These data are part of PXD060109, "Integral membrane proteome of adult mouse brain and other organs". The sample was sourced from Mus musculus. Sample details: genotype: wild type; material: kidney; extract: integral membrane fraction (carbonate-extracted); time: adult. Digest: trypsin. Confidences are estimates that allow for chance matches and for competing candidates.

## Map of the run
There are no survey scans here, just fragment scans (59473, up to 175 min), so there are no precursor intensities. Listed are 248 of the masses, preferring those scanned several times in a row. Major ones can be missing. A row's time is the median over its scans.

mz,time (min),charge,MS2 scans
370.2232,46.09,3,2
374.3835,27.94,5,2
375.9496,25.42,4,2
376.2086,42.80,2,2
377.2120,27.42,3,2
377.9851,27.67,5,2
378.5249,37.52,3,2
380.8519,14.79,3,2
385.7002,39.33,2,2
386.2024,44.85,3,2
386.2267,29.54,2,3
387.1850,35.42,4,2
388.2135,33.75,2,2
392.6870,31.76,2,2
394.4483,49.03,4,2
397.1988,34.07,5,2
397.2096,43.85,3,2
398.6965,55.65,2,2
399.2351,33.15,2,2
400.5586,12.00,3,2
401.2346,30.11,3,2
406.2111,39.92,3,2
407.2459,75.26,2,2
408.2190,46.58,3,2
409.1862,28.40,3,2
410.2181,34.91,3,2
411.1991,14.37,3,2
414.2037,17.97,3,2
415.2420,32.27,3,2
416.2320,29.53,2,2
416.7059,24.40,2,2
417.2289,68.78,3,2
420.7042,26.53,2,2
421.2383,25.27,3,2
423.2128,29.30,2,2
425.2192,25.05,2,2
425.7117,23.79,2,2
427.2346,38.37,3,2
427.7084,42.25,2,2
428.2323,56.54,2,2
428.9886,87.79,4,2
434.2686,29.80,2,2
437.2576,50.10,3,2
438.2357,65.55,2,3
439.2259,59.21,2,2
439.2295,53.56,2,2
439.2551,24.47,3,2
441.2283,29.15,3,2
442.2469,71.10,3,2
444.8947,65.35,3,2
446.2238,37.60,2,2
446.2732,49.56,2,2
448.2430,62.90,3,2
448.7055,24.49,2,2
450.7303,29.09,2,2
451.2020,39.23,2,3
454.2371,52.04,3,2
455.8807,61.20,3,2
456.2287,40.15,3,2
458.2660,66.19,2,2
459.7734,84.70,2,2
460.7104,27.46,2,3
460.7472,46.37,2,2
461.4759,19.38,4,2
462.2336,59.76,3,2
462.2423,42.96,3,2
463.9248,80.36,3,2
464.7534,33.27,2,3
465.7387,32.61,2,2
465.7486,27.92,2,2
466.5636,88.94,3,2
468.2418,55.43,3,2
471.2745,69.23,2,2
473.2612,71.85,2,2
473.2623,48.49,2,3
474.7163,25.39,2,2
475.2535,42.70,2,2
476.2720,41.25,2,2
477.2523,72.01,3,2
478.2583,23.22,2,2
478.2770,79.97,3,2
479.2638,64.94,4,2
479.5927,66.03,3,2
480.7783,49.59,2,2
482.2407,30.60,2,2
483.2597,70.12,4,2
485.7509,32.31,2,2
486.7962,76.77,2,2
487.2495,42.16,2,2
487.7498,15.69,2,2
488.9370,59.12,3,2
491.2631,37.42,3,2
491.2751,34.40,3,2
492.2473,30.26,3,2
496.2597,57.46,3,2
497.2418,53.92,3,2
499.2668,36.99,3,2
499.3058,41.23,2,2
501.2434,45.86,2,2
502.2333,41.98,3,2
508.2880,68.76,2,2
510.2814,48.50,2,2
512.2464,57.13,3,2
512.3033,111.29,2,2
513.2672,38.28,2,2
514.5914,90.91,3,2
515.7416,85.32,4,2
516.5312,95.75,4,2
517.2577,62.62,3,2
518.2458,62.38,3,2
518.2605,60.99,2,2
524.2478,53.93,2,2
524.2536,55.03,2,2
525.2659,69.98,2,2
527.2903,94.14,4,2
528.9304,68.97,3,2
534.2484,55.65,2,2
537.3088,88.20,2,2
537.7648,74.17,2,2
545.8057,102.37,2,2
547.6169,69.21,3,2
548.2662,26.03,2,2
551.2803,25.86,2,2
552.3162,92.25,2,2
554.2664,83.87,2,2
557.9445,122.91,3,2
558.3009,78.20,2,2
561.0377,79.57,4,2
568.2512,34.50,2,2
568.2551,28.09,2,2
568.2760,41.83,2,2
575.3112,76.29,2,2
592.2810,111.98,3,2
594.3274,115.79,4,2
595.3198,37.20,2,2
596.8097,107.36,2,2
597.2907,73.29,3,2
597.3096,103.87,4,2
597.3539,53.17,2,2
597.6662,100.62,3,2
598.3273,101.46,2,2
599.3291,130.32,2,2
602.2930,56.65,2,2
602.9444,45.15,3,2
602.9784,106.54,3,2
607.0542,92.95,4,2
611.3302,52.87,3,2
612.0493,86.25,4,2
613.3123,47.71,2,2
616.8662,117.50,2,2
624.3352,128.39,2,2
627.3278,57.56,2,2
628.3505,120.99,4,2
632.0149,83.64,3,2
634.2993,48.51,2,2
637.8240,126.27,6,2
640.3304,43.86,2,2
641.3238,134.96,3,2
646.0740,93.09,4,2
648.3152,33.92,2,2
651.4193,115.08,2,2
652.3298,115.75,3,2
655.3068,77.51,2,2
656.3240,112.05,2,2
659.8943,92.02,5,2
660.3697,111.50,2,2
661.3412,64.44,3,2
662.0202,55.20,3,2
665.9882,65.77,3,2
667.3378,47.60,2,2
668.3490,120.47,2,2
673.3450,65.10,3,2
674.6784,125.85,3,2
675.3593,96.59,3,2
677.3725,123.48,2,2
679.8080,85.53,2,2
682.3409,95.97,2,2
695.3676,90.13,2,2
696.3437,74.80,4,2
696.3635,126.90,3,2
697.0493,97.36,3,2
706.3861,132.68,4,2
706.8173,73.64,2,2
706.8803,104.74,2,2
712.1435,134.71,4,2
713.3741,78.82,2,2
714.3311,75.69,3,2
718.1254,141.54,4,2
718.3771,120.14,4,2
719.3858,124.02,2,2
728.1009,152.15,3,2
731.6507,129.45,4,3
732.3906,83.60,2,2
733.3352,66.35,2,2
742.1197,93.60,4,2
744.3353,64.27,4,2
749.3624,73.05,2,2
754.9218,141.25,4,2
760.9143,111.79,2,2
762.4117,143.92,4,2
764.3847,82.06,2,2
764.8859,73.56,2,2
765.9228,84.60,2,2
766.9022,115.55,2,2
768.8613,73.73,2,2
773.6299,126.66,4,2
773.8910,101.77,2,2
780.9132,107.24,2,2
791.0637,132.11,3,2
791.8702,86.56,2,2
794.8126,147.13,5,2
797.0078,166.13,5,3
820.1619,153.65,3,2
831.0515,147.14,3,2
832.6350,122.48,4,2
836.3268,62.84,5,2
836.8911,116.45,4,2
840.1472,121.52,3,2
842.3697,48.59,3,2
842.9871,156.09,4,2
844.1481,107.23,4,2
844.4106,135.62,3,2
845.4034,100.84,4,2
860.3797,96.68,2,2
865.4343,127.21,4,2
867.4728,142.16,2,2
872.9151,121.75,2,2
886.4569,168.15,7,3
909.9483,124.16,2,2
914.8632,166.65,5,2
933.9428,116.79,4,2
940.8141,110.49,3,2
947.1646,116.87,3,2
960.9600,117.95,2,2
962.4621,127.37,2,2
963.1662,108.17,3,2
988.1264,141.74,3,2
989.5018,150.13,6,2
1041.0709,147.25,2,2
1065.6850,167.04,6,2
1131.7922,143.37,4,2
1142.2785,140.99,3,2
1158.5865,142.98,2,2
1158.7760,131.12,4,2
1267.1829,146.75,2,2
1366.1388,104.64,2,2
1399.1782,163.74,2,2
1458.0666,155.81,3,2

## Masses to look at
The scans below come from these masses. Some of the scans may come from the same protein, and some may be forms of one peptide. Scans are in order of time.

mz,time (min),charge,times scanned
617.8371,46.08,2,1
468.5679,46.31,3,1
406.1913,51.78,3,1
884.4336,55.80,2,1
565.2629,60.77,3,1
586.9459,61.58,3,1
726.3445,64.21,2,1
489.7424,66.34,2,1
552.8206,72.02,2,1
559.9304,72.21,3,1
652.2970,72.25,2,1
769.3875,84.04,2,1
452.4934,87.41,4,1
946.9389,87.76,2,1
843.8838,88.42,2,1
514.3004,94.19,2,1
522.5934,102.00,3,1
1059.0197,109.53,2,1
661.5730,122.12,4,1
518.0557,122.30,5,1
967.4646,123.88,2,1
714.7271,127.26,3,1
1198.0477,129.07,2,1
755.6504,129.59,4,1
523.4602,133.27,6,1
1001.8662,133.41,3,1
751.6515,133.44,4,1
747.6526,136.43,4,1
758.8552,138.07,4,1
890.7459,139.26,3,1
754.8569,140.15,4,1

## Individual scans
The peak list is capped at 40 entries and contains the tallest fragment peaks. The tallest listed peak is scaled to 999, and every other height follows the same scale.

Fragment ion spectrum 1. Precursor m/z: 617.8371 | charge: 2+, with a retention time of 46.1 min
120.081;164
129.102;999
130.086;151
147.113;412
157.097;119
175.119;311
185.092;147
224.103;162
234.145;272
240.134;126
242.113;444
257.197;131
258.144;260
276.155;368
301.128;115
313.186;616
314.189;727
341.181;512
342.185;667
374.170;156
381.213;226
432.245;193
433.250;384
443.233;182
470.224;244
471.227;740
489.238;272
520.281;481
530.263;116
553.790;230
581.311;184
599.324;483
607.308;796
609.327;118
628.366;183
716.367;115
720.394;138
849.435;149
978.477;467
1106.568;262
Putative IDs: {"KKEEIPEFSK": "very strong"}
Protein: NADPH--cytochrome P450 reductase (Por, P37040)
Peak identities: F immonium = 120.081 | y1-H2O = 129.102 | y1-NH3 = 130.086 | y1 = 147.113 | y2 = 234.145 | b2 = 257.197 | internal PEF = 374.170 | y3 = 381.213 | y9 2+ = 553.790 | y5 = 607.308 | precursor-NH3 2+ = 609.327 | b5 = 628.366 | y6 = 720.394 | y7 = 849.435 | y8 = 978.477 | y9 = 1106.568

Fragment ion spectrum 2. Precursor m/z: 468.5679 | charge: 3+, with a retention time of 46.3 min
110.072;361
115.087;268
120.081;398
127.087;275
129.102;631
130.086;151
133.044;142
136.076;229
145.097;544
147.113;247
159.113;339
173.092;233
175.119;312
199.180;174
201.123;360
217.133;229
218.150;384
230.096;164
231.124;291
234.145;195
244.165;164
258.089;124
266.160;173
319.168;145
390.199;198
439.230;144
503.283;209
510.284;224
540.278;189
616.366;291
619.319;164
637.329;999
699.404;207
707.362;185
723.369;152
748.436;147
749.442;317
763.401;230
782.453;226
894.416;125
Putative IDs: {"KHPFPC[+57.0215]PTTYR": "very strong"}
Protein: NADPH--cytochrome P450 reductase (Por, P37040)
Peak identities: H immonium = 110.072 | F immonium = 120.081 | C(cam) immonium = 133.044 | Y immonium = 136.076 | y1 = 175.119 | b2 = 266.160 | y5 2+ = 319.168 | y3 = 439.230 | b4 = 510.284 | y4 = 540.278 | y5-H2O = 619.319 | y5 = 637.329 | y7 = 894.416

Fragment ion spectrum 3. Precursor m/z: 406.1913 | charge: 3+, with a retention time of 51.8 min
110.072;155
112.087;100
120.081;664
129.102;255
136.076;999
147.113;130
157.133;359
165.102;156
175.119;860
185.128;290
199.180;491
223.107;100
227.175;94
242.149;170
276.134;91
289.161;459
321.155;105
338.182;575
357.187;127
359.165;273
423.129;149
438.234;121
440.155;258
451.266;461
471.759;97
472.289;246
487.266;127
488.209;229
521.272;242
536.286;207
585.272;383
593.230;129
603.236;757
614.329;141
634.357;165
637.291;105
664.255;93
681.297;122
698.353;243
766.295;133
Putative IDs: {"RSDEDYLYR": "very strong"}
Protein: NADPH--cytochrome P450 reductase (Por, P37040)
Peak identities: R-NH3 immonium = 112.087 | Y immonium = 136.076 | y1 = 175.119 | y2-NH3 = 321.155 | y2 = 338.182 | b3 = 359.165 | y3 = 451.266 | b4 = 488.209 | b5 = 603.236 | y4 = 614.329 | b6 = 766.295

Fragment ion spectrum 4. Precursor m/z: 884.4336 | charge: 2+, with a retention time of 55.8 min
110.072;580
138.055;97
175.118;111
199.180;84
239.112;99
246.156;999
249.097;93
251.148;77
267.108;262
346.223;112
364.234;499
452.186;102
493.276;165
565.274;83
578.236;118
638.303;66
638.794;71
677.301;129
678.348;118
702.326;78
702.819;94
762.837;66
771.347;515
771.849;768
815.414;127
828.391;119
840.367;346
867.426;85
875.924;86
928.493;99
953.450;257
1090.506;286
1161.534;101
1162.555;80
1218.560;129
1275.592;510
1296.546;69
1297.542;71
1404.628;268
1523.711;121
Putative IDs: {"LIHEGGAHIYVC[+57.0215]GDAR": "very strong"}
Protein: NADPH--cytochrome P450 reductase (Por, P37040)
Peak identities: H immonium = 110.072 | y1 = 175.118 | a2 = 199.180 | internal HE-CO = 239.112 | y2 = 246.156 | internal HE-H2O = 249.097 | internal IH = 251.148 | internal HE = 267.108 | b3-H2O = 346.223 | b3 = 364.234 | b4 = 493.276 | y5 = 578.236 | y12 2+ = 638.303 | y6 = 677.301 | b7 = 678.348 | y13 2+ = 702.819 | y14-NH3 2+ = 762.837 | y14 2+ = 771.347 | y14 2+ M+1 = 771.849 | b8 = 815.414 | y7 = 840.367 | precursor-NH3 2+ = 875.924 | b9 = 928.493 | y8 = 953.450 | y9 = 1090.506 | y10 = 1161.534 | y11 = 1218.560 | y12 = 1275.592 | y13 = 1404.628

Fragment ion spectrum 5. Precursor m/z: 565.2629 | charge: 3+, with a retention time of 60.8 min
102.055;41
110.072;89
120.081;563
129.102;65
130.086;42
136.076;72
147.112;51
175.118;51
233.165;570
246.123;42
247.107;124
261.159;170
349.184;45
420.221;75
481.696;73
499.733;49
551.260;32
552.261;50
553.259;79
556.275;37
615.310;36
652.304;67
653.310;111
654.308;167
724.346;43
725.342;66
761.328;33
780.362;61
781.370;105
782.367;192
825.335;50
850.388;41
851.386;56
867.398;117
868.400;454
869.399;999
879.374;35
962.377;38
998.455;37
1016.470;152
Putative IDs: {"QYELVVHEDM[+15.9949]DTAK": "weak"}
Protein: NADPH--cytochrome P450 reductase (Por, P37040), if the peptide is right
Peak identities: E immonium = 102.055 | H immonium = 110.072 | y1-H2O = 129.102 | y1-NH3 = 130.086 | Y immonium = 136.076 | y1 = 147.112 | y8 2+ = 481.696 | b5-H2O = 615.310 | y7-CH4SO = 761.328 | y7 = 825.335 | y8 = 962.377
Apparently also in the isolation window: LFSGATMASSR (2+), giving y1 = 175.118 | b2 = 261.159 | y3 = 349.184 | y4 = 420.221 | y5 = 551.260 | y6 = 652.304 | y8 = 780.362 | y9 = 867.398

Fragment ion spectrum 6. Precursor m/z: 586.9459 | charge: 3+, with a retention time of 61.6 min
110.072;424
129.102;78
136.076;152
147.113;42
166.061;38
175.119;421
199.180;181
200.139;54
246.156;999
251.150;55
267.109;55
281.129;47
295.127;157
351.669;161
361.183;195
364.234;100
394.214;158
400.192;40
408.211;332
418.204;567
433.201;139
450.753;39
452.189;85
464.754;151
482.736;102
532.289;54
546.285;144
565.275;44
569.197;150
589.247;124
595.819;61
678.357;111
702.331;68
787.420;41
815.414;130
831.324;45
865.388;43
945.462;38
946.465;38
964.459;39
Compared with scan 4, the neutral mass is about 9.04 Da lighter. Recurring here: scan 4's b3, b7, b8, y1 and y2. Shifted by that mass: that scan's y5 to 569.197, y7 to 831.324.
Putative IDs: {"LIHEGGAHIYVC[+47.9847]GDAR": "strong"}
Protein: NADPH--cytochrome P450 reductase (Por, P37040)
Peak identities: H immonium = 110.072 | Y immonium = 136.076 | y1 = 175.119 | a2 = 199.180 | y2 = 246.156 | internal IH = 251.150 | internal HE = 267.109 | y3 = 361.183 | b3 = 364.234 | y4-H2O = 400.192 | b8 2+ = 408.211 | y4 = 418.204 | b9 2+ = 464.754 | b5-H2O = 532.289 | b10 2+ = 546.285 | y5 = 569.197 | b11 2+ = 595.819 | b7 = 678.357 | a8 = 787.420 | b8 = 815.414 | y7 = 831.324

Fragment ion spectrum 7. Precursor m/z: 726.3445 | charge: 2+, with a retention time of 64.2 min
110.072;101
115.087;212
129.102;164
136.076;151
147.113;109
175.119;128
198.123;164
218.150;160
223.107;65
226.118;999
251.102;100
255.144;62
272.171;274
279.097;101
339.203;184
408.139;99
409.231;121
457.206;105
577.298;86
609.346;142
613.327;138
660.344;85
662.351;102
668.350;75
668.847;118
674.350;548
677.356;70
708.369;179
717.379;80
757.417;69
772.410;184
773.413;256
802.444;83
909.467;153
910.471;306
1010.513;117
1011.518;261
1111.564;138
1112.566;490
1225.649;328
Putative IDs: {"[+27.9949]-SYENQKPPFDAK": "strong"}
Protein: NADPH--cytochrome P450 reductase (Por, P37040)
Peak identities: y1-H2O = 129.102 | Y immonium = 136.076 | y1 = 147.113 | y2 = 218.150 | a2 = 251.102 | b2 = 279.097 | b3 = 408.139 | y5 = 577.298 | y6 = 674.350 | y7 = 802.444

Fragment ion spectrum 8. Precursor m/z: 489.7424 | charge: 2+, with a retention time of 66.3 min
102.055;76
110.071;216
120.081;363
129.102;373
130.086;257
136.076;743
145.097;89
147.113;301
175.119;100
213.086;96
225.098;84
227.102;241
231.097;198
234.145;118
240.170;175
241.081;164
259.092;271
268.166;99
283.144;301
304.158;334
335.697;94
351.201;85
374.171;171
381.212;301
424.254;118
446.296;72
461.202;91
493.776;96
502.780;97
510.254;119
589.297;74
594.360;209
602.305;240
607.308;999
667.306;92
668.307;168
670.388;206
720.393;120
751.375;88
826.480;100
Compared with scan 1, this peptide measures about 256.19 Da lighter. Recurring here: that scan's y1, y2, y3, y5 and y6.
Putative IDs: {"EEIPEFSK": "very strong"}
Protein: NADPH--cytochrome P450 reductase (Por, P37040)
Peak identities: a1 = 102.055 | F immonium = 120.081 | y1-H2O = 129.102 | y1-NH3 = 130.086 | y1 = 147.113 | internal PE = 227.102 | a2 = 231.097 | y2 = 234.145 | b2-H2O = 241.081 | b2 = 259.092 | y5 2+ = 304.158 | internal PEF = 374.171 | y3 = 381.212 | internal PEFS = 461.202 | y4 = 510.254 | y5-H2O = 589.297 | y5 = 607.308 | y6 = 720.393

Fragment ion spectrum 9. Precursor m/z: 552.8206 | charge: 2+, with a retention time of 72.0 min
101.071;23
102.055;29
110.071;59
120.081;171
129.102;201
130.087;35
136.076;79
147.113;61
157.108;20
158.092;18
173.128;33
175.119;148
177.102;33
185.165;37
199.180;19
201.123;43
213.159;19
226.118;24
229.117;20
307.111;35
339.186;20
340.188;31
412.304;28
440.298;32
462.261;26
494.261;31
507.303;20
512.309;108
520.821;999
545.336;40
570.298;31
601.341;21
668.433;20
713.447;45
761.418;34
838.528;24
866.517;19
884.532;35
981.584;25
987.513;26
Putative IDs: {"RALVPM[+15.9949]FVR": "strong"}
Protein: NADPH--cytochrome P450 reductase (Por, P37040)
Peak identities: F immonium = 120.081 | y1-H2O = 157.108 | y1-NH3 = 158.092 | y1 = 175.119 | a4 = 412.304 | b4 = 440.298 | precursor-CH4SO 2+ = 520.821 | y5-CH4SO = 601.341 | y8-CH4SO = 884.532

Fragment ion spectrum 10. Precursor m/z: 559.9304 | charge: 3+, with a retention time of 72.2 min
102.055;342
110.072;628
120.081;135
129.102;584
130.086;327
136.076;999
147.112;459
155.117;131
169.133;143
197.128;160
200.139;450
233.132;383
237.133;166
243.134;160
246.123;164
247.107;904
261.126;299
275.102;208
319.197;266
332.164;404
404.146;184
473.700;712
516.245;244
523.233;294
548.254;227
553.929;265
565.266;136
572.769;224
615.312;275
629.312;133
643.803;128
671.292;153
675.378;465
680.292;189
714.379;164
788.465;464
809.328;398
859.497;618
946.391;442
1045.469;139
Putative IDs: {"QYELVVHEDMDTAK": "very strong"}
Protein: NADPH--cytochrome P450 reductase (Por, P37040)
Peak identities: E immonium = 102.055 | H immonium = 110.072 | y1-H2O = 129.102 | y1-NH3 = 130.086 | Y immonium = 136.076 | y1 = 147.112 | y2-H2O = 200.139 | internal VH = 237.133 | internal EL = 243.134 | b2-NH3 = 275.102 | y3 = 319.197 | b3-NH3 = 404.146 | y8 2+ = 473.700 | b4-H2O = 516.245 | y9 2+ = 523.233 | b9-H2O 2+ = 548.254 | precursor-H2O 3+ = 553.929 | y5 = 565.266 | y10 2+ = 572.769 | b5-H2O = 615.312 | y11 2+ = 629.312 | b11-H2O 2+ = 671.292 | y6 = 680.292 | b6-H2O = 714.379 | y7 = 809.328 | y8 = 946.391 | y9 = 1045.469
Apparently also in the isolation window: M[+15.9949]LAITANTLR (2+), giving b2 = 261.126 | b3 = 332.164 | y6 = 675.378 | y7 = 788.465 | y8 = 859.497

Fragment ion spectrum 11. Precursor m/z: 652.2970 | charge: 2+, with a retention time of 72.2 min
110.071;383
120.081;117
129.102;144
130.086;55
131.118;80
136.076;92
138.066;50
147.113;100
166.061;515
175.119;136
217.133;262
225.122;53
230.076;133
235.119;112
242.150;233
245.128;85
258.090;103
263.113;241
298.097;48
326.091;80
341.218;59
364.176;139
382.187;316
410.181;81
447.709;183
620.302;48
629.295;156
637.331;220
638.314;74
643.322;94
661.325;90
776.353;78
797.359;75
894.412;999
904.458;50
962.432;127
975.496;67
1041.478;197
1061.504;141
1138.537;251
Against scan 2, the neutral mass is about 100.10 Da lighter. The peaks in common include scan 2's y1, y5 and y7. Moved by the same mass: scan 2's b2 to 166.061 (b1 here), b4 to 410.181 (b3 here).
Putative IDs: {"[+27.9949]-HPFPC[+57.0215]PTTYR": "strong"}
Protein: NADPH--cytochrome P450 reductase (Por, P37040)
Peak identities: H immonium = 110.071 | F immonium = 120.081 | Y immonium = 136.076 | a1 = 138.066 | b1 = 166.061 | y1 = 175.119 | internal PF-CO = 217.133 | a2 = 235.119 | internal PF = 245.128 | internal PC[+57.0215] = 258.090 | b2 = 263.113 | a3 = 382.187 | b3 = 410.181 | y7 2+ = 447.709 | y5-NH3 = 620.302 | y5 = 637.331 | y6 = 797.359 | y7 = 894.412 | y8 = 1041.478 | y9 = 1138.537

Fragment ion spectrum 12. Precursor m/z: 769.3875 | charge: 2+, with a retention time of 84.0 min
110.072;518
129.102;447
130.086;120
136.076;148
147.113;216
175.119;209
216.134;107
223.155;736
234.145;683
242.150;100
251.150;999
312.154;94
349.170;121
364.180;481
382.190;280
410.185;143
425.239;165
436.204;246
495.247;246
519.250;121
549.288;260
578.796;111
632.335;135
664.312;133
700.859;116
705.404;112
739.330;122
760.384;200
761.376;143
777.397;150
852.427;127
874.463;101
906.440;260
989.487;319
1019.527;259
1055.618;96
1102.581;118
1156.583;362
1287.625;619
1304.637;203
Putative IDs: {"HLMHLELDISDSK": "very strong"}
Protein: NADPH--cytochrome P450 reductase (Por, P37040)
Peak identities: H immonium = 110.072 | y1-H2O = 129.102 | y1-NH3 = 130.086 | y1 = 147.113 | y2-H2O = 216.134 | a2 = 223.155 | y2 = 234.145 | b2 = 251.150 | y3 = 349.170 | b3-H2O = 364.180 | b3 = 382.190 | y4 = 436.204 | b8 2+ = 495.247 | b4 = 519.250 | y5 = 549.288 | y10 2+ = 578.796 | b5 = 632.335 | y6 = 664.312 | y12 2+ = 700.859 | precursor-H2O 2+ = 760.384 | b6 = 761.376 | y7 = 777.397 | b7 = 874.463 | y8 = 906.440 | b8 = 989.487 | y9 = 1019.527 | b9 = 1102.581 | y10 = 1156.583 | y11 = 1287.625 | b11 = 1304.637

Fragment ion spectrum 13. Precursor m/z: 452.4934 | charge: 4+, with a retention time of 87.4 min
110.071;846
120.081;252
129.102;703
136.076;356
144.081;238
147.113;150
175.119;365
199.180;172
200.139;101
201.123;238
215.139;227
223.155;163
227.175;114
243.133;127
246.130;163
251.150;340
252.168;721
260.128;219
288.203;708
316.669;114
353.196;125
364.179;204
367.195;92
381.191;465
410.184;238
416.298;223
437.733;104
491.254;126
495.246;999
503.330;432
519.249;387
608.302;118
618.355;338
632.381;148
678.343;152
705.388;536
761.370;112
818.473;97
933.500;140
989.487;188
Relative to scan 12, the neutral mass is about 269.18 Da heavier. Shared peaks include that scan's b2, b4, b6, b8 and b8 2+. Shifted by that mass: scan 12's y1 to 416.298 (y3 here), y2 to 503.330 (y4 here), y3 to 618.355 (y5 here), y4 to 705.388 (y6 here), y5 to 818.473 (y7 here).
Putative IDs: {"HLMHLELDISDSKIR": "very strong"}
Protein: NADPH--cytochrome P450 reductase (Por, P37040)
Peak identities: H immonium = 110.071 | y1 = 175.119 | y3-NH3 2+ = 200.139 | internal IS = 201.123 | internal LE-CO = 215.139 | a2 = 223.155 | internal LE = 243.133 | b2 = 251.150 | y4 2+ = 252.168 | b4 2+ = 260.128 | y2 = 288.203 | b5 2+ = 316.669 | y6 2+ = 353.196 | b3-H2O = 364.179 | b6 2+ = 381.191 | y3 = 416.298 | b7 2+ = 437.733 | a4 = 491.254 | b8 2+ = 495.246 | y4 = 503.330 | b4 = 519.249 | y5 = 618.355 | y6 = 705.388 | b6 = 761.370 | y7 = 818.473 | y8 = 933.500 | b8 = 989.487

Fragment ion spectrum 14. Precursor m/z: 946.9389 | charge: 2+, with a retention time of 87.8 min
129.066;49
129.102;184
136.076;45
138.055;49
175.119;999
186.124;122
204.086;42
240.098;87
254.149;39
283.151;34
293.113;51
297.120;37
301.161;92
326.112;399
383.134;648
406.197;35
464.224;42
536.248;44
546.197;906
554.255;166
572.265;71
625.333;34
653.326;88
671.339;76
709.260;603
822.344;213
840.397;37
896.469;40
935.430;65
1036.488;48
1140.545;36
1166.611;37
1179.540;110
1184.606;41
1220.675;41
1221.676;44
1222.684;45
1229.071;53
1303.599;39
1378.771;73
Putative IDs: {"EQGKEVGETLLYYGC[+47.9847]R": "strong"}
Protein: NADPH--cytochrome P450 reductase (Por, P37040)
Peak identities: Y immonium = 136.076 | y1 = 175.119 | internal GK = 186.124 | b2-H2O = 240.098 | b3-H2O = 297.120 | y2 = 326.112 | y3 = 383.134 | y4 = 546.197 | b5-H2O = 554.255 | b5 = 572.265 | b6-H2O = 653.326 | b6 = 671.339 | y5 = 709.260 | y6 = 822.344 | y7 = 935.430 | b11-H2O = 1166.611 | b11 = 1184.606 | y11-H2O = 1303.599

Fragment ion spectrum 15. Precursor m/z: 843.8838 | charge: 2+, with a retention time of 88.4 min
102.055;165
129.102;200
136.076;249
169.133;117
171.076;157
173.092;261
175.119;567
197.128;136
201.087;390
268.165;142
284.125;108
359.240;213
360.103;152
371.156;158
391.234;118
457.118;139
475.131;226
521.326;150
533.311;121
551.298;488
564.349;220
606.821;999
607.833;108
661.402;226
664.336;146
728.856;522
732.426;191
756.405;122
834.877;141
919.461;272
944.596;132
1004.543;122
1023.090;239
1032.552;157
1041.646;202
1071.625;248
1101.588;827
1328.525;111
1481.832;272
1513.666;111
Putative IDs: {"[+27.9949]-SDEDYLYREELAR": "very weak", "S[+27.9949]DEDYLYREELAR": "very weak"}
Protein: NADPH--cytochrome P450 reductase (Por, P37040), if the peptide is right
Peak identities (top candidate): E immonium = 102.055 | Y immonium = 136.076 | y1 = 175.119 | y3 = 359.240 | b3 = 360.103 | b4-H2O = 457.118 | b4 = 475.131 | y9 2+ = 606.821 | y10 2+ = 664.336 | y11 2+ = 728.856 | y6-NH3 = 756.405 | precursor-H2O 2+ = 834.877 | y7-NH3 = 919.461 | y8-NH3 = 1032.552 | b10 = 1328.525

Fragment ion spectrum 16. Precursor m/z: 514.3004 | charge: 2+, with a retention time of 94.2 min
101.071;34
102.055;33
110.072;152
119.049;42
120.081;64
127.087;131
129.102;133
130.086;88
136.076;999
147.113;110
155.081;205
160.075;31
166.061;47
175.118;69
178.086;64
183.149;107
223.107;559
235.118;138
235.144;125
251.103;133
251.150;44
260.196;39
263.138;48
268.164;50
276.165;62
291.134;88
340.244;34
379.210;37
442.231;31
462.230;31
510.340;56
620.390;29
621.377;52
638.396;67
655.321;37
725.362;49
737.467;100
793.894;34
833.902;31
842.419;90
Putative IDs: {"[+27.9949]-VYVQHLLK": "strong"}
Protein: NADPH--cytochrome P450 reductase (Por, P37040)
Peak identities: Q immonium = 101.071 | H immonium = 110.072 | y1-H2O = 129.102 | y1-NH3 = 130.086 | Y immonium = 136.076 | y1 = 147.113 | internal HL = 251.150 | y2 = 260.196 | a2 = 263.138 | b2 = 291.134 | internal QHL = 379.210 | y4 = 510.340 | y5-NH3 = 621.377 | y5 = 638.396 | b5 = 655.321 | y6 = 737.467

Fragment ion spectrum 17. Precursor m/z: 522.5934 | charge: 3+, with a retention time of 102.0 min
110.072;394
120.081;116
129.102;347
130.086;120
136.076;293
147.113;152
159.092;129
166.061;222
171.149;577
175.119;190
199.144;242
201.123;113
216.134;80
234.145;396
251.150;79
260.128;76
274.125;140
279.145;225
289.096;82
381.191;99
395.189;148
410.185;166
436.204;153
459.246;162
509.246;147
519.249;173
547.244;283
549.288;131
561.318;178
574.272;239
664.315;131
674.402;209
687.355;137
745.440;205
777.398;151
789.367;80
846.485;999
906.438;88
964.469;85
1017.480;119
Relative to scan 12, this peptide measures about 28.00 Da heavier. Shared peaks include scan 12's y1, y2, y4, y5, y6, y7 and y8. Moved by the same mass: that scan's b2 to 279.145, b3 to 410.185, b4 to 547.244, b6 to 789.367, b8 to 1017.480.
Putative IDs: {"[+27.9949]-HLMHLELDISDSK": "strong"}
Protein: NADPH--cytochrome P450 reductase (Por, P37040)
Peak identities: H immonium = 110.072 | y1-H2O = 129.102 | y1-NH3 = 130.086 | y1 = 147.113 | b1 = 166.061 | internal IS = 201.123 | y2-H2O = 216.134 | y2 = 234.145 | a2 = 251.150 | b4 2+ = 274.125 | b2 = 279.145 | b6 2+ = 395.189 | b3 = 410.185 | y4 = 436.204 | b8 2+ = 509.246 | a4 = 519.249 | b4 = 547.244 | y5 = 549.288 | y6 = 664.315 | y7 = 777.398 | b6 = 789.367 | y8 = 906.438 | b8 = 1017.480

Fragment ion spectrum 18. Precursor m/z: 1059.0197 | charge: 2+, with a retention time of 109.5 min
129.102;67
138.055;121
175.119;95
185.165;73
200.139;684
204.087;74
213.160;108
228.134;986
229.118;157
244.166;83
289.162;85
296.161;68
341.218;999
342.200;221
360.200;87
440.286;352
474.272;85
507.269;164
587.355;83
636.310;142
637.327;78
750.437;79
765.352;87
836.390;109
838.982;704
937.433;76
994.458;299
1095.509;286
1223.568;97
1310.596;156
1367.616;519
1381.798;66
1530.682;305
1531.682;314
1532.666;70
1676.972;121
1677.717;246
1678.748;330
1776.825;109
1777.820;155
Putative IDs: {"NIIVFYGSQTGTAEEFANR": "very strong"}
Protein: NADPH--cytochrome P450 reductase (Por, P37040)
Peak identities: y1 = 175.119 | internal IV-CO = 185.165 | a2 = 200.139 | internal IV = 213.160 | b2 = 228.134 | y2 = 289.162 | b3 = 341.218 | y3 = 360.200 | b4 = 440.286 | y4 = 507.269 | b5 = 587.355 | y5 = 636.310 | y6 = 765.352 | y7 = 836.390 | y8 = 937.433 | y9 = 994.458 | y10 = 1095.509 | y11 = 1223.568 | y12 = 1310.596 | y13 = 1367.616 | y14 = 1530.682 | y14 M+1 = 1531.682 | y16 = 1776.825 | y16 M+1 = 1777.820

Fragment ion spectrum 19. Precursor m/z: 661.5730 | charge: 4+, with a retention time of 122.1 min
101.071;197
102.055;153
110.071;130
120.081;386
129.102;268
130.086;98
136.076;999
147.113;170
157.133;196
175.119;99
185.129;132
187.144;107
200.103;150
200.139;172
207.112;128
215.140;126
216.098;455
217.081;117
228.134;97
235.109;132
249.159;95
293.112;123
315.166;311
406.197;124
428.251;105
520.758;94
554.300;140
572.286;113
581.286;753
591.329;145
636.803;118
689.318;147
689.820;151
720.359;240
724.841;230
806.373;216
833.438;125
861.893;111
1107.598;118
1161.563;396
Putative IDs: {"TNVLYELAQYASEPSEQEH[+57.0215]LHK": "very weak", "TNVLYELAQYASEPSEQEHLH[+57.0215]K": "very weak"}
Protein: NADPH--cytochrome P450 reductase (Por, P37040), if the peptide is right
Peak identities (top candidate): Q immonium = 101.071 | E immonium = 102.055 | H immonium = 110.071 | y1-H2O = 129.102 | y1-NH3 = 130.086 | Y immonium = 136.076 | y1 = 147.113 | internal LA-CO = 157.133 | internal LA = 185.129 | internal AQ = 200.103 | internal YA-CO = 207.112 | b2 = 216.098 | internal SE = 217.081 | internal YA = 235.109 | internal YE = 293.112 | b3 = 315.166 | internal LYE = 406.197 | b4 = 428.251 | y9-H2O 2+ = 572.286 | y9 2+ = 581.286 | y4 = 591.329 | y10-H2O 2+ = 636.803 | y11 2+ = 689.318 | y11 2+ M+1 = 689.820 | b6 = 720.359 | y12 2+ = 724.841 | y13 2+ = 806.373 | b7 = 833.438 | y14-NH3 2+ = 861.893 | y9 = 1161.563

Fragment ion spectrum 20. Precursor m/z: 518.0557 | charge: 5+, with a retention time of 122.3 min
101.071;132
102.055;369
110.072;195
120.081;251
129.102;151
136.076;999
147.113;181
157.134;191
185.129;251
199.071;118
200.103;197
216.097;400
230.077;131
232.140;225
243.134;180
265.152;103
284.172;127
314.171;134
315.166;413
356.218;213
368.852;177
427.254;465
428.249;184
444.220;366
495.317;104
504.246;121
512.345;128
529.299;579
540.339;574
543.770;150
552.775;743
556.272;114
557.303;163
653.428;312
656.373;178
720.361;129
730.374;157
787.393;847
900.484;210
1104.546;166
Putative IDs: {"TNVLYELAQYASEPSEQEHLHK": "strong"}
Protein: NADPH--cytochrome P450 reductase (Por, P37040)
Peak identities: Q immonium = 101.071 | E immonium = 102.055 | H immonium = 110.072 | y1-H2O = 129.102 | Y immonium = 136.076 | y1 = 147.113 | b2-NH3 = 199.071 | b2 = 216.097 | y2 = 284.172 | internal ELA = 314.171 | b3 = 315.166 | y9 3+ = 368.852 | b4 = 428.249 | y8 2+ = 504.246 | y9-H2O 2+ = 543.770 | y9 2+ = 552.775 | b6 = 720.361 | y9 = 1104.546
Apparently also in the isolation window: IALELLIGSNPEVGK (3+), giving b2 = 185.129 | b4 = 427.254 | y5 = 529.299 | b5 = 540.339 | y7 = 730.374 | y8 = 787.393

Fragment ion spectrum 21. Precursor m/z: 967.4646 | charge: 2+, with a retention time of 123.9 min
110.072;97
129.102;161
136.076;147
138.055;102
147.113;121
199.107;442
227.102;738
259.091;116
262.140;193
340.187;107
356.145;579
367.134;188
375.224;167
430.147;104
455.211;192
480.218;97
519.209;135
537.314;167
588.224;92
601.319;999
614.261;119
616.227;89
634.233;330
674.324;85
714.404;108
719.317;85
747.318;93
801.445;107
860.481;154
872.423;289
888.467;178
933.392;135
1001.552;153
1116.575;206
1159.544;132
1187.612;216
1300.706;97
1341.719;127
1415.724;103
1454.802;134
Putative IDs: {"PEEYDLADLSSLPEIDK": "very strong"}
Protein: NADPH--cytochrome P450 reductase (Por, P37040)
Peak identities: y1-H2O = 129.102 | Y immonium = 136.076 | y1 = 147.113 | a2 = 199.107 | b2 = 227.102 | internal EE = 259.091 | y2 = 262.140 | internal LPE = 340.187 | b3 = 356.145 | y3 = 375.224 | internal PEID = 455.211 | b4 = 519.209 | y5 = 601.319 | b5-H2O = 616.227 | b5 = 634.233 | y6 = 714.404 | b6 = 747.318 | y8 = 888.467 | b8 = 933.392 | y9 = 1001.552 | y10 = 1116.575 | y11 = 1187.612 | y12 = 1300.706 | y13 = 1415.724

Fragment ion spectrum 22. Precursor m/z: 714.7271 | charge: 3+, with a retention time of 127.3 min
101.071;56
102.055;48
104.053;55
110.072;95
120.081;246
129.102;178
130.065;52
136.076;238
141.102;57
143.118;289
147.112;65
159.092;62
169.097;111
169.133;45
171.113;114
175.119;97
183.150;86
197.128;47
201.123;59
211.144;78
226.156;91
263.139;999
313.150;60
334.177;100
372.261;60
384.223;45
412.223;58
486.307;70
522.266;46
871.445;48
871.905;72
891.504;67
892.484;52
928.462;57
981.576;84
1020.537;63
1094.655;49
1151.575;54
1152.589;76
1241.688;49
Putative IDs: {"LPFKPTTPVIM[+15.9949]VGPGTGVAPF": "weak", "LPFKPTTPVIMVGP[+15.9949]GTGVAPF": "very weak"}
Protein: NADPH--cytochrome P450 reductase (Por, P37040)
Peak identities (top candidate): M immonium = 104.053 | F immonium = 120.081 | internal AP-CO = 141.102 | internal VA-CO = 143.118 | internal AP = 169.097 | internal PV-CO = 169.133 | internal VA = 171.113 | a2 = 183.150 | internal PV = 197.128 | b2 = 211.144 | internal KP = 226.156 | y2 = 263.139 | internal GPGT = 313.150 | y3 = 334.177 | b7-H2O 2+ = 384.223 | b4 = 486.307 | b9 = 981.576 | b10 = 1094.655 | b11 = 1241.688

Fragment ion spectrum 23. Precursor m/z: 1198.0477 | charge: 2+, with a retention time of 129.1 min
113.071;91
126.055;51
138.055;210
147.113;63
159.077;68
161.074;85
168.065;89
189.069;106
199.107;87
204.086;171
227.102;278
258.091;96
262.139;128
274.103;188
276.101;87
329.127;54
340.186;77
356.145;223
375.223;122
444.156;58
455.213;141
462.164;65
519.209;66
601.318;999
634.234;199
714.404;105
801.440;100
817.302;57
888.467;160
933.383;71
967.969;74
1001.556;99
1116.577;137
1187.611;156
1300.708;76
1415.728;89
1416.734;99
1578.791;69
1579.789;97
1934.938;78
Relative to scan 21, the neutral mass is about 461.17 Da heavier. The peaks in common include scan 21's y5, y6, y8, y9, y10, y11, y12 and y13. Moved by the same mass: that scan's b3 to 817.302 (b8 here).
Putative IDs: {"GMSADPEEYDLADLSSLPEIDK": "very strong"}
Protein: NADPH--cytochrome P450 reductase (Por, P37040)
Peak identities: y1 = 147.113 | internal SA = 159.077 | a2 = 161.074 | b2 = 189.069 | internal PE-CO = 199.107 | internal PE = 227.102 | b3-H2O = 258.091 | y2 = 262.139 | internal SAD = 274.103 | b3 = 276.101 | b4-H2O = 329.127 | internal LPE = 340.186 | internal PEE = 356.145 | y3 = 375.223 | b5-H2O = 444.156 | internal PEID = 455.213 | b5 = 462.164 | internal PEEY = 519.209 | y5 = 601.318 | internal PEEYD = 634.234 | y6 = 714.404 | y7 = 801.440 | b8 = 817.302 | y8 = 888.467 | y9 = 1001.556 | y10 = 1116.577 | y11 = 1187.611 | y12 = 1300.708 | y13 = 1415.728 | y13 M+1 = 1416.734 | y14 = 1578.791 | y14 M+1 = 1579.789

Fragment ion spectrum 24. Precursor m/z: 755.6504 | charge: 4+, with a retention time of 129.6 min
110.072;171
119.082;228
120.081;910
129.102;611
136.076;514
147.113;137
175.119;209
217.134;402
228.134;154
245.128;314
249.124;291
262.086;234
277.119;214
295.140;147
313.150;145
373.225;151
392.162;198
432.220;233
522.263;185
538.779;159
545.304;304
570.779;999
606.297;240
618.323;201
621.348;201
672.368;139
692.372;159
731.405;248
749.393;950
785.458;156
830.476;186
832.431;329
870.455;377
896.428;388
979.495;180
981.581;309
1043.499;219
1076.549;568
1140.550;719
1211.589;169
Putative IDs: {"LPFKPTTPVIM[+15.9949]VGPGTGVAPFM[+15.9949]GFIQER": "strong"}
Protein: NADPH--cytochrome P450 reductase (Por, P37040)
Peak identities: F immonium = 120.081 | y1 = 175.119 | internal PF-CO = 217.134 | internal GVA = 228.134 | internal PF = 245.128 | internal GPGT = 313.150 | internal PFK = 373.225 | internal PFM[+15.9949] = 392.162 | y3 = 432.220 | y9-CH4SO 2+ = 538.779 | y4 = 545.304 | y9 2+ = 570.779 | y10 2+ = 606.297 | b11 2+ = 621.348 | internal PFKPTT = 672.368 | y5 = 692.372 | y6 = 749.393 | b7 = 785.458 | y7-CH4SO = 832.431 | y7 = 896.428 | y8-CH4SO = 979.495 | b9 = 981.581 | y8 = 1043.499 | y9-CH4SO = 1076.549 | y9 = 1140.550 | y10 = 1211.589

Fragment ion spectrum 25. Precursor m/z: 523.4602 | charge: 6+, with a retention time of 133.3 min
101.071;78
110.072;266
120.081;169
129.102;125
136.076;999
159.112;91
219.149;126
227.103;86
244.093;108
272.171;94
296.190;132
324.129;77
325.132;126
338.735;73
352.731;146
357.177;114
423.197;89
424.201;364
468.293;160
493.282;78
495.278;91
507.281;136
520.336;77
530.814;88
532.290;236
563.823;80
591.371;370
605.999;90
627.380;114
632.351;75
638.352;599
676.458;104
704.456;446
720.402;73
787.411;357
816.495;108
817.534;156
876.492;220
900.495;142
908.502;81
Putative IDs: {"RHILAILQDYPSLRPPIDHLC[+57.0215]ELLPR": "strong"}
Protein: NADPH--cytochrome P450 reductase (Por, P37040)
Peak identities: Q immonium = 101.071 | H immonium = 110.072 | Y immonium = 136.076 | internal QD = 244.093 | y2 = 272.171 | b5 2+ = 296.190 | b6 2+ = 352.731 | internal LQD = 357.177 | b4 = 520.336 | b9 2+ = 530.814 | b5 = 591.371 | y15 3+ = 605.999 | y5 = 627.380 | y16 3+ = 638.352 | a6 = 676.458 | b6 = 704.456 | y6 = 787.411 | b7 = 817.534 | y7 = 900.495 | y15 2+ = 908.502

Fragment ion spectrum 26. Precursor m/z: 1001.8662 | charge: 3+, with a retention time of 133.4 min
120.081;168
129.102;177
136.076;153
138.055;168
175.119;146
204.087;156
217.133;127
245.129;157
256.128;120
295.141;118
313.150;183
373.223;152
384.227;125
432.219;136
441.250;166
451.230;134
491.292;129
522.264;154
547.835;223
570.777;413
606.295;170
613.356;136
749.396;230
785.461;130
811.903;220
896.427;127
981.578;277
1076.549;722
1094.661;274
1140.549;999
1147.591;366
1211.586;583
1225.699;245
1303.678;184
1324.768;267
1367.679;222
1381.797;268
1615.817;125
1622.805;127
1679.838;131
Compared with scan 24, the neutral mass is about 16.00 Da lighter. Shared peaks include scan 24's y1, y3, y6, y7, y9, y9 2+, y10 and y10 2+. Moved by the same mass, divided by the ion's charge: scan 24's b11 2+ to 613.356.
Putative IDs: {"LPFKPTTPVIMVGPGTGVAPFM[+15.9949]GFIQER": "strong"}
Protein: NADPH--cytochrome P450 reductase (Por, P37040)
Peak identities: F immonium = 120.081 | y1 = 175.119 | internal PF-CO = 217.133 | internal PF = 245.129 | internal PGT = 256.128 | internal GPGT = 313.150 | internal PFK = 373.223 | b7-H2O 2+ = 384.227 | y3 = 432.219 | internal PVIM = 441.250 | b9 2+ = 491.292 | b10 2+ = 547.835 | y9 2+ = 570.777 | y10 2+ = 606.295 | b11 2+ = 613.356 | y6 = 749.396 | b7 = 785.461 | y15 2+ = 811.903 | y7 = 896.427 | b9 = 981.578 | y9-CH4SO = 1076.549 | b10 = 1094.661 | y9 = 1140.549 | y10-CH4SO = 1147.591 | y10 = 1211.586 | b11 = 1225.699 | y12-CH4SO = 1303.678 | b12 = 1324.768 | y12 = 1367.679 | b13 = 1381.797 | y16-CH4SO = 1615.817 | y15 = 1622.805 | y16 = 1679.838

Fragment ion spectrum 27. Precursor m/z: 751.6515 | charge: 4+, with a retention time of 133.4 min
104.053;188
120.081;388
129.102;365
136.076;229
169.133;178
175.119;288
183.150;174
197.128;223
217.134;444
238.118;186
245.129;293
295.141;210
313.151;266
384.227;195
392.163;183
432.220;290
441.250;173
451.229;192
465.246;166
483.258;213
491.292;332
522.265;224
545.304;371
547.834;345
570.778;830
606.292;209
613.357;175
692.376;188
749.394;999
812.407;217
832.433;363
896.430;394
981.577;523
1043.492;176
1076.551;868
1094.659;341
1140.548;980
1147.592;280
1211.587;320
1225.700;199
Same neutral mass as scan 26, at another charge and at about the same time. Recurring here: scan 26's y1, y3, y6, y7, y9, y9 2+, y10 and y10 2+.
Putative IDs: {"LPFKPTTPVIMVGPGTGVAPFM[+15.9949]GFIQER": "strong"}
Protein: NADPH--cytochrome P450 reductase (Por, P37040)
Peak identities: M immonium = 104.053 | F immonium = 120.081 | internal PV-CO = 169.133 | y1 = 175.119 | a2 = 183.150 | internal PV = 197.128 | internal PF-CO = 217.134 | internal PF = 245.129 | internal GPGT = 313.151 | b7-H2O 2+ = 384.227 | internal PFM[+15.9949] = 392.163 | y3 = 432.220 | internal PVIM = 441.250 | internal PGTGVA = 483.258 | b9 2+ = 491.292 | y4 = 545.304 | b10 2+ = 547.834 | y9 2+ = 570.778 | y10 2+ = 606.292 | b11 2+ = 613.357 | y5 = 692.376 | y6 = 749.394 | y7-CH4SO = 832.433 | y7 = 896.430 | b9 = 981.577 | y8 = 1043.492 | y9-CH4SO = 1076.551 | b10 = 1094.659 | y9 = 1140.548 | y10-CH4SO = 1147.592 | y10 = 1211.587 | b11 = 1225.700

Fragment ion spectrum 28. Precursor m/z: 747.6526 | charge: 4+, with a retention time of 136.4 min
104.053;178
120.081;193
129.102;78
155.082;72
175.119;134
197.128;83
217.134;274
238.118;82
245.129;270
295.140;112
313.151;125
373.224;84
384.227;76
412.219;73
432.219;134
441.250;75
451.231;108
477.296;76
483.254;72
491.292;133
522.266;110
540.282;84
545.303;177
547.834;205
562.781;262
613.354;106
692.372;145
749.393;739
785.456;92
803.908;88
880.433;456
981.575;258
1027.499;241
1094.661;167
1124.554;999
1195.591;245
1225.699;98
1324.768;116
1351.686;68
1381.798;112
Compared with scan 26, this peptide measures about 16.00 Da lighter. The peaks in common include scan 26's b10 2+, b11, b11 2+, b12, b13, y1, y3 and y6. Shifted by that mass, divided by the ion's charge: scan 26's y7 to 880.433, y9 to 1124.554, y9 2+ to 562.781, y10 to 1195.591, y12 to 1351.686.
Putative IDs: {"LPFKPTTPVIMVGPGTGVAPFMGFIQER": "very strong"}
Protein: NADPH--cytochrome P450 reductase (Por, P37040)
Peak identities: M immonium = 104.053 | F immonium = 120.081 | internal GP = 155.082 | y1 = 175.119 | internal PV = 197.128 | internal PF-CO = 217.134 | internal PF = 245.129 | internal GPGT = 313.151 | internal PFK = 373.224 | b7-H2O 2+ = 384.227 | internal PGTGV = 412.219 | y3 = 432.219 | internal PVIM = 441.250 | internal PGTGVA = 483.254 | b9 2+ = 491.292 | y4 = 545.303 | b10 2+ = 547.834 | y9 2+ = 562.781 | b11 2+ = 613.354 | y5 = 692.372 | y6 = 749.393 | b7 = 785.456 | y15 2+ = 803.908 | y7 = 880.433 | b9 = 981.575 | y8 = 1027.499 | b10 = 1094.661 | y9 = 1124.554 | y10 = 1195.591 | b11 = 1225.699 | b12 = 1324.768 | y12 = 1351.686 | b13 = 1381.798

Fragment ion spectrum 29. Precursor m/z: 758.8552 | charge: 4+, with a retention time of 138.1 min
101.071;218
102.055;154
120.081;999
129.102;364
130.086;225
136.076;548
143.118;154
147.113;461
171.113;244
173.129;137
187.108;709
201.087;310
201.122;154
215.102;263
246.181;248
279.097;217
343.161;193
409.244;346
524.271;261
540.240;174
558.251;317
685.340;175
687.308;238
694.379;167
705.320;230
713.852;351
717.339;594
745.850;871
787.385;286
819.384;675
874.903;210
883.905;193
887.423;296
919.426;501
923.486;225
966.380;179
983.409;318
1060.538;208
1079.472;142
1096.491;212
Putative IDs: {"DVQNTFYDIVAEFGPM[+15.9949]EHTQAVDYVK": "very strong"}
Protein: NADPH--cytochrome P450 reductase (Por, P37040)
Peak identities: Q immonium = 101.071 | E immonium = 102.055 | F immonium = 120.081 | y1-H2O = 129.102 | y1-NH3 = 130.086 | Y immonium = 136.076 | internal VA-CO = 143.118 | y1 = 147.113 | internal VA = 171.113 | a2 = 187.108 | internal AE = 201.087 | b2 = 215.102 | y2 = 246.181 | internal YD = 279.097 | b3 = 343.161 | y3 = 409.244 | y4 = 524.271 | b5-H2O = 540.240 | b5 = 558.251 | y12-CH4SO 2+ = 685.340 | b6-H2O = 687.308 | y6 = 694.379 | b6 = 705.320 | y13-CH4SO 2+ = 713.852 | y12 2+ = 717.339 | y13 2+ = 745.850 | y14-CH4SO 2+ = 787.385 | y14 2+ = 819.384 | y15-H2O 2+ = 874.903 | y15 2+ = 883.905 | y16-CH4SO 2+ = 887.423 | y16 2+ = 919.426 | y8 = 923.486 | b8-NH3 = 966.380 | b8 = 983.409 | y9 = 1060.538 | b9-NH3 = 1079.472 | b9 = 1096.491

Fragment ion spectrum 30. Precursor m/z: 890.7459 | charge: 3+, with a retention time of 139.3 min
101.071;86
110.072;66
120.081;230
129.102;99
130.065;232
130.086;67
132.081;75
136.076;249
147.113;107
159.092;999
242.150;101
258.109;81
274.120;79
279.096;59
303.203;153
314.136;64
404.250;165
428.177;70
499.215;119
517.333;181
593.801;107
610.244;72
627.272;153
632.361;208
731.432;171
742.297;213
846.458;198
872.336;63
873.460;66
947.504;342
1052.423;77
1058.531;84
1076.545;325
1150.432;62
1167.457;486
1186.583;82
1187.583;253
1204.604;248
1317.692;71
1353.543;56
Putative IDs: {"PTDNAQDFYDWLQETDVDLTGVK": "very strong"}
Protein: NADPH--cytochrome P450 reductase (Por, P37040)
Peak identities: Q immonium = 101.071 | F immonium = 120.081 | y1-H2O = 129.102 | y1-NH3 = 130.086 | Y immonium = 136.076 | y1 = 147.113 | W immonium = 159.092 | internal LQ = 242.150 | internal QE = 258.109 | internal YD = 279.096 | y3 = 303.203 | b3 = 314.136 | y4 = 404.250 | b4 = 428.177 | b5 = 499.215 | y5 = 517.333 | y11-H2O 2+ = 593.801 | b6-NH3 = 610.244 | b6 = 627.272 | y6 = 632.361 | y7 = 731.432 | b7 = 742.297 | y8 = 846.458 | b8-NH3 = 872.336 | y9 = 947.504 | b9 = 1052.423 | y10-H2O = 1058.531 | y10 = 1076.545 | b10-NH3 = 1150.432 | b10 = 1167.457 | y11-H2O = 1186.583 | y11-NH3 = 1187.583 | y11 = 1204.604 | y12 = 1317.692 | b11 = 1353.543

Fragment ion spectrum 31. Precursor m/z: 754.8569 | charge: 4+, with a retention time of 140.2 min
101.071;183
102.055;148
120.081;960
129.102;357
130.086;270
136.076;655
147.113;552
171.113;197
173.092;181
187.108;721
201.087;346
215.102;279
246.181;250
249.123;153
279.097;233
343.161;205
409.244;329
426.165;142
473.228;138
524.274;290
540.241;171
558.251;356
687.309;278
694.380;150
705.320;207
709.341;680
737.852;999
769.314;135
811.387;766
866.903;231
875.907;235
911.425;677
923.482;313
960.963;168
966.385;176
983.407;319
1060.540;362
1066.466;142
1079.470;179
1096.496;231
Against scan 29, this peptide measures about 15.99 Da lighter. Recurring here: scan 29's b9, y1, y2, y3, y4, y6, y8 and y9. Shifted by that mass, divided by the ion's charge: that scan's y12 2+ to 709.341, y13 2+ to 737.852, y14 2+ to 811.387, y15 2+ to 875.907, y16 2+ to 911.425.
Putative IDs: {"DVQNTFYDIVAEFGPMEHTQAVDYVK": "very strong"}
Protein: NADPH--cytochrome P450 reductase (Por, P37040)
Peak identities: Q immonium = 101.071 | E immonium = 102.055 | F immonium = 120.081 | y1-H2O = 129.102 | y1-NH3 = 130.086 | Y immonium = 136.076 | y1 = 147.113 | internal VA = 171.113 | internal AE-CO = 173.092 | a2 = 187.108 | internal AE = 201.087 | b2 = 215.102 | y2 = 246.181 | internal TF = 249.123 | internal YD = 279.097 | b3 = 343.161 | y3 = 409.244 | internal FYD = 426.165 | y12 3+ = 473.228 | y4 = 524.274 | b5-H2O = 540.241 | b5 = 558.251 | b6-H2O = 687.309 | y6 = 694.380 | b6 = 705.320 | y12 2+ = 709.341 | y13 2+ = 737.852 | y14 2+ = 811.387 | y15-H2O 2+ = 866.903 | y15 2+ = 875.907 | y16 2+ = 911.425 | y8 = 923.482 | y17 2+ = 960.963 | b8-NH3 = 966.385 | b8 = 983.407 | y9 = 1060.540 | b9-NH3 = 1079.470 | b9 = 1096.496

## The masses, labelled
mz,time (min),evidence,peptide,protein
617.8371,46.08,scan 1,KKEEIPEFSK,Por
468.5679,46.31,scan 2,KHPFPC[+57.0215]PTTYR,Por
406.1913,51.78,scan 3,RSDEDYLYR,Por
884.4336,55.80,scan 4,LIHEGGAHIYVC[+57.0215]GDAR,Por
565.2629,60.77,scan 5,QYELVVHEDM[+15.9949]DTAK (uncertain),"Por, if the peptide is right"
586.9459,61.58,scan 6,LIHEGGAHIYVC[+47.9847]GDAR,Por
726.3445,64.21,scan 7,[+27.9949]-SYENQKPPFDAK,Por
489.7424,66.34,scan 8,EEIPEFSK,Por
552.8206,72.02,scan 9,RALVPM[+15.9949]FVR,Por
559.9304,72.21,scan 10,QYELVVHEDMDTAK,Por
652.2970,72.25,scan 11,[+27.9949]-HPFPC[+57.0215]PTTYR,Por
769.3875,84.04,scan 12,HLMHLELDISDSK,Por
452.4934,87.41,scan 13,HLMHLELDISDSKIR,Por
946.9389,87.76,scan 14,EQGKEVGETLLYYGC[+47.9847]R,Por
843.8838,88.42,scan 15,[+27.9949]-SDEDYLYREELAR (only a guess),"Por, if the peptide is right"
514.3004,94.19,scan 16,[+27.9949]-VYVQHLLK,Por
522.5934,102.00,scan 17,[+27.9949]-HLMHLELDISDSK,Por
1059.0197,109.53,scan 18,NIIVFYGSQTGTAEEFANR,Por
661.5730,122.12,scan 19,TNVLYELAQYASEPSEQEH[+57.0215]LHK (only a guess),"Por, if the peptide is right"
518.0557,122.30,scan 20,TNVLYELAQYASEPSEQEHLHK,Por
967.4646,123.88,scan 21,PEEYDLADLSSLPEIDK,Por
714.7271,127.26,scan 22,LPFKPTTPVIM[+15.9949]VGPGTGVAPF (site uncertain),Por
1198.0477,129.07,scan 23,GMSADPEEYDLADLSSLPEIDK,Por
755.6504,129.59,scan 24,LPFKPTTPVIM[+15.9949]VGPGTGVAPFM[+15.9949]GFIQER,Por
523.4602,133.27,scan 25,RHILAILQDYPSLRPPIDHLC[+57.0215]ELLPR,Por
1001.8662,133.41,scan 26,LPFKPTTPVIMVGPGTGVAPFM[+15.9949]GFIQER,Por
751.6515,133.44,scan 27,LPFKPTTPVIMVGPGTGVAPFM[+15.9949]GFIQER,Por
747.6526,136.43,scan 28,LPFKPTTPVIMVGPGTGVAPFMGFIQER,Por
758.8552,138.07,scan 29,DVQNTFYDIVAEFGPM[+15.9949]EHTQAVDYVK,Por
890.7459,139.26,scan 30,PTDNAQDFYDWLQETDVDLTGVK,Por
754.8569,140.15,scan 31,DVQNTFYDIVAEFGPMEHTQAVDYVK,Por

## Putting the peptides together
- Scans 1, 2, 3, 4, 6, 7, 8, 9, 10, 11, 12, 13, 14, 16, 17, 18, 20, 21, 22, 23, 24, 25, 26, 27, 28, 29, 30 and 31: 22 peptides of NADPH--cytochrome P450 reductase (Por, P37040). These scans cover residues 47-56, 79-97, 109-130, 145-167, 244-257, 268-279, 299-313, 358-368, 383-404, 425-450, 506-514, 520-547, 552-576, 603-610, 619-634 and 639-664 of its 678 residues. Scans 5, 15 and 19 may belong here too.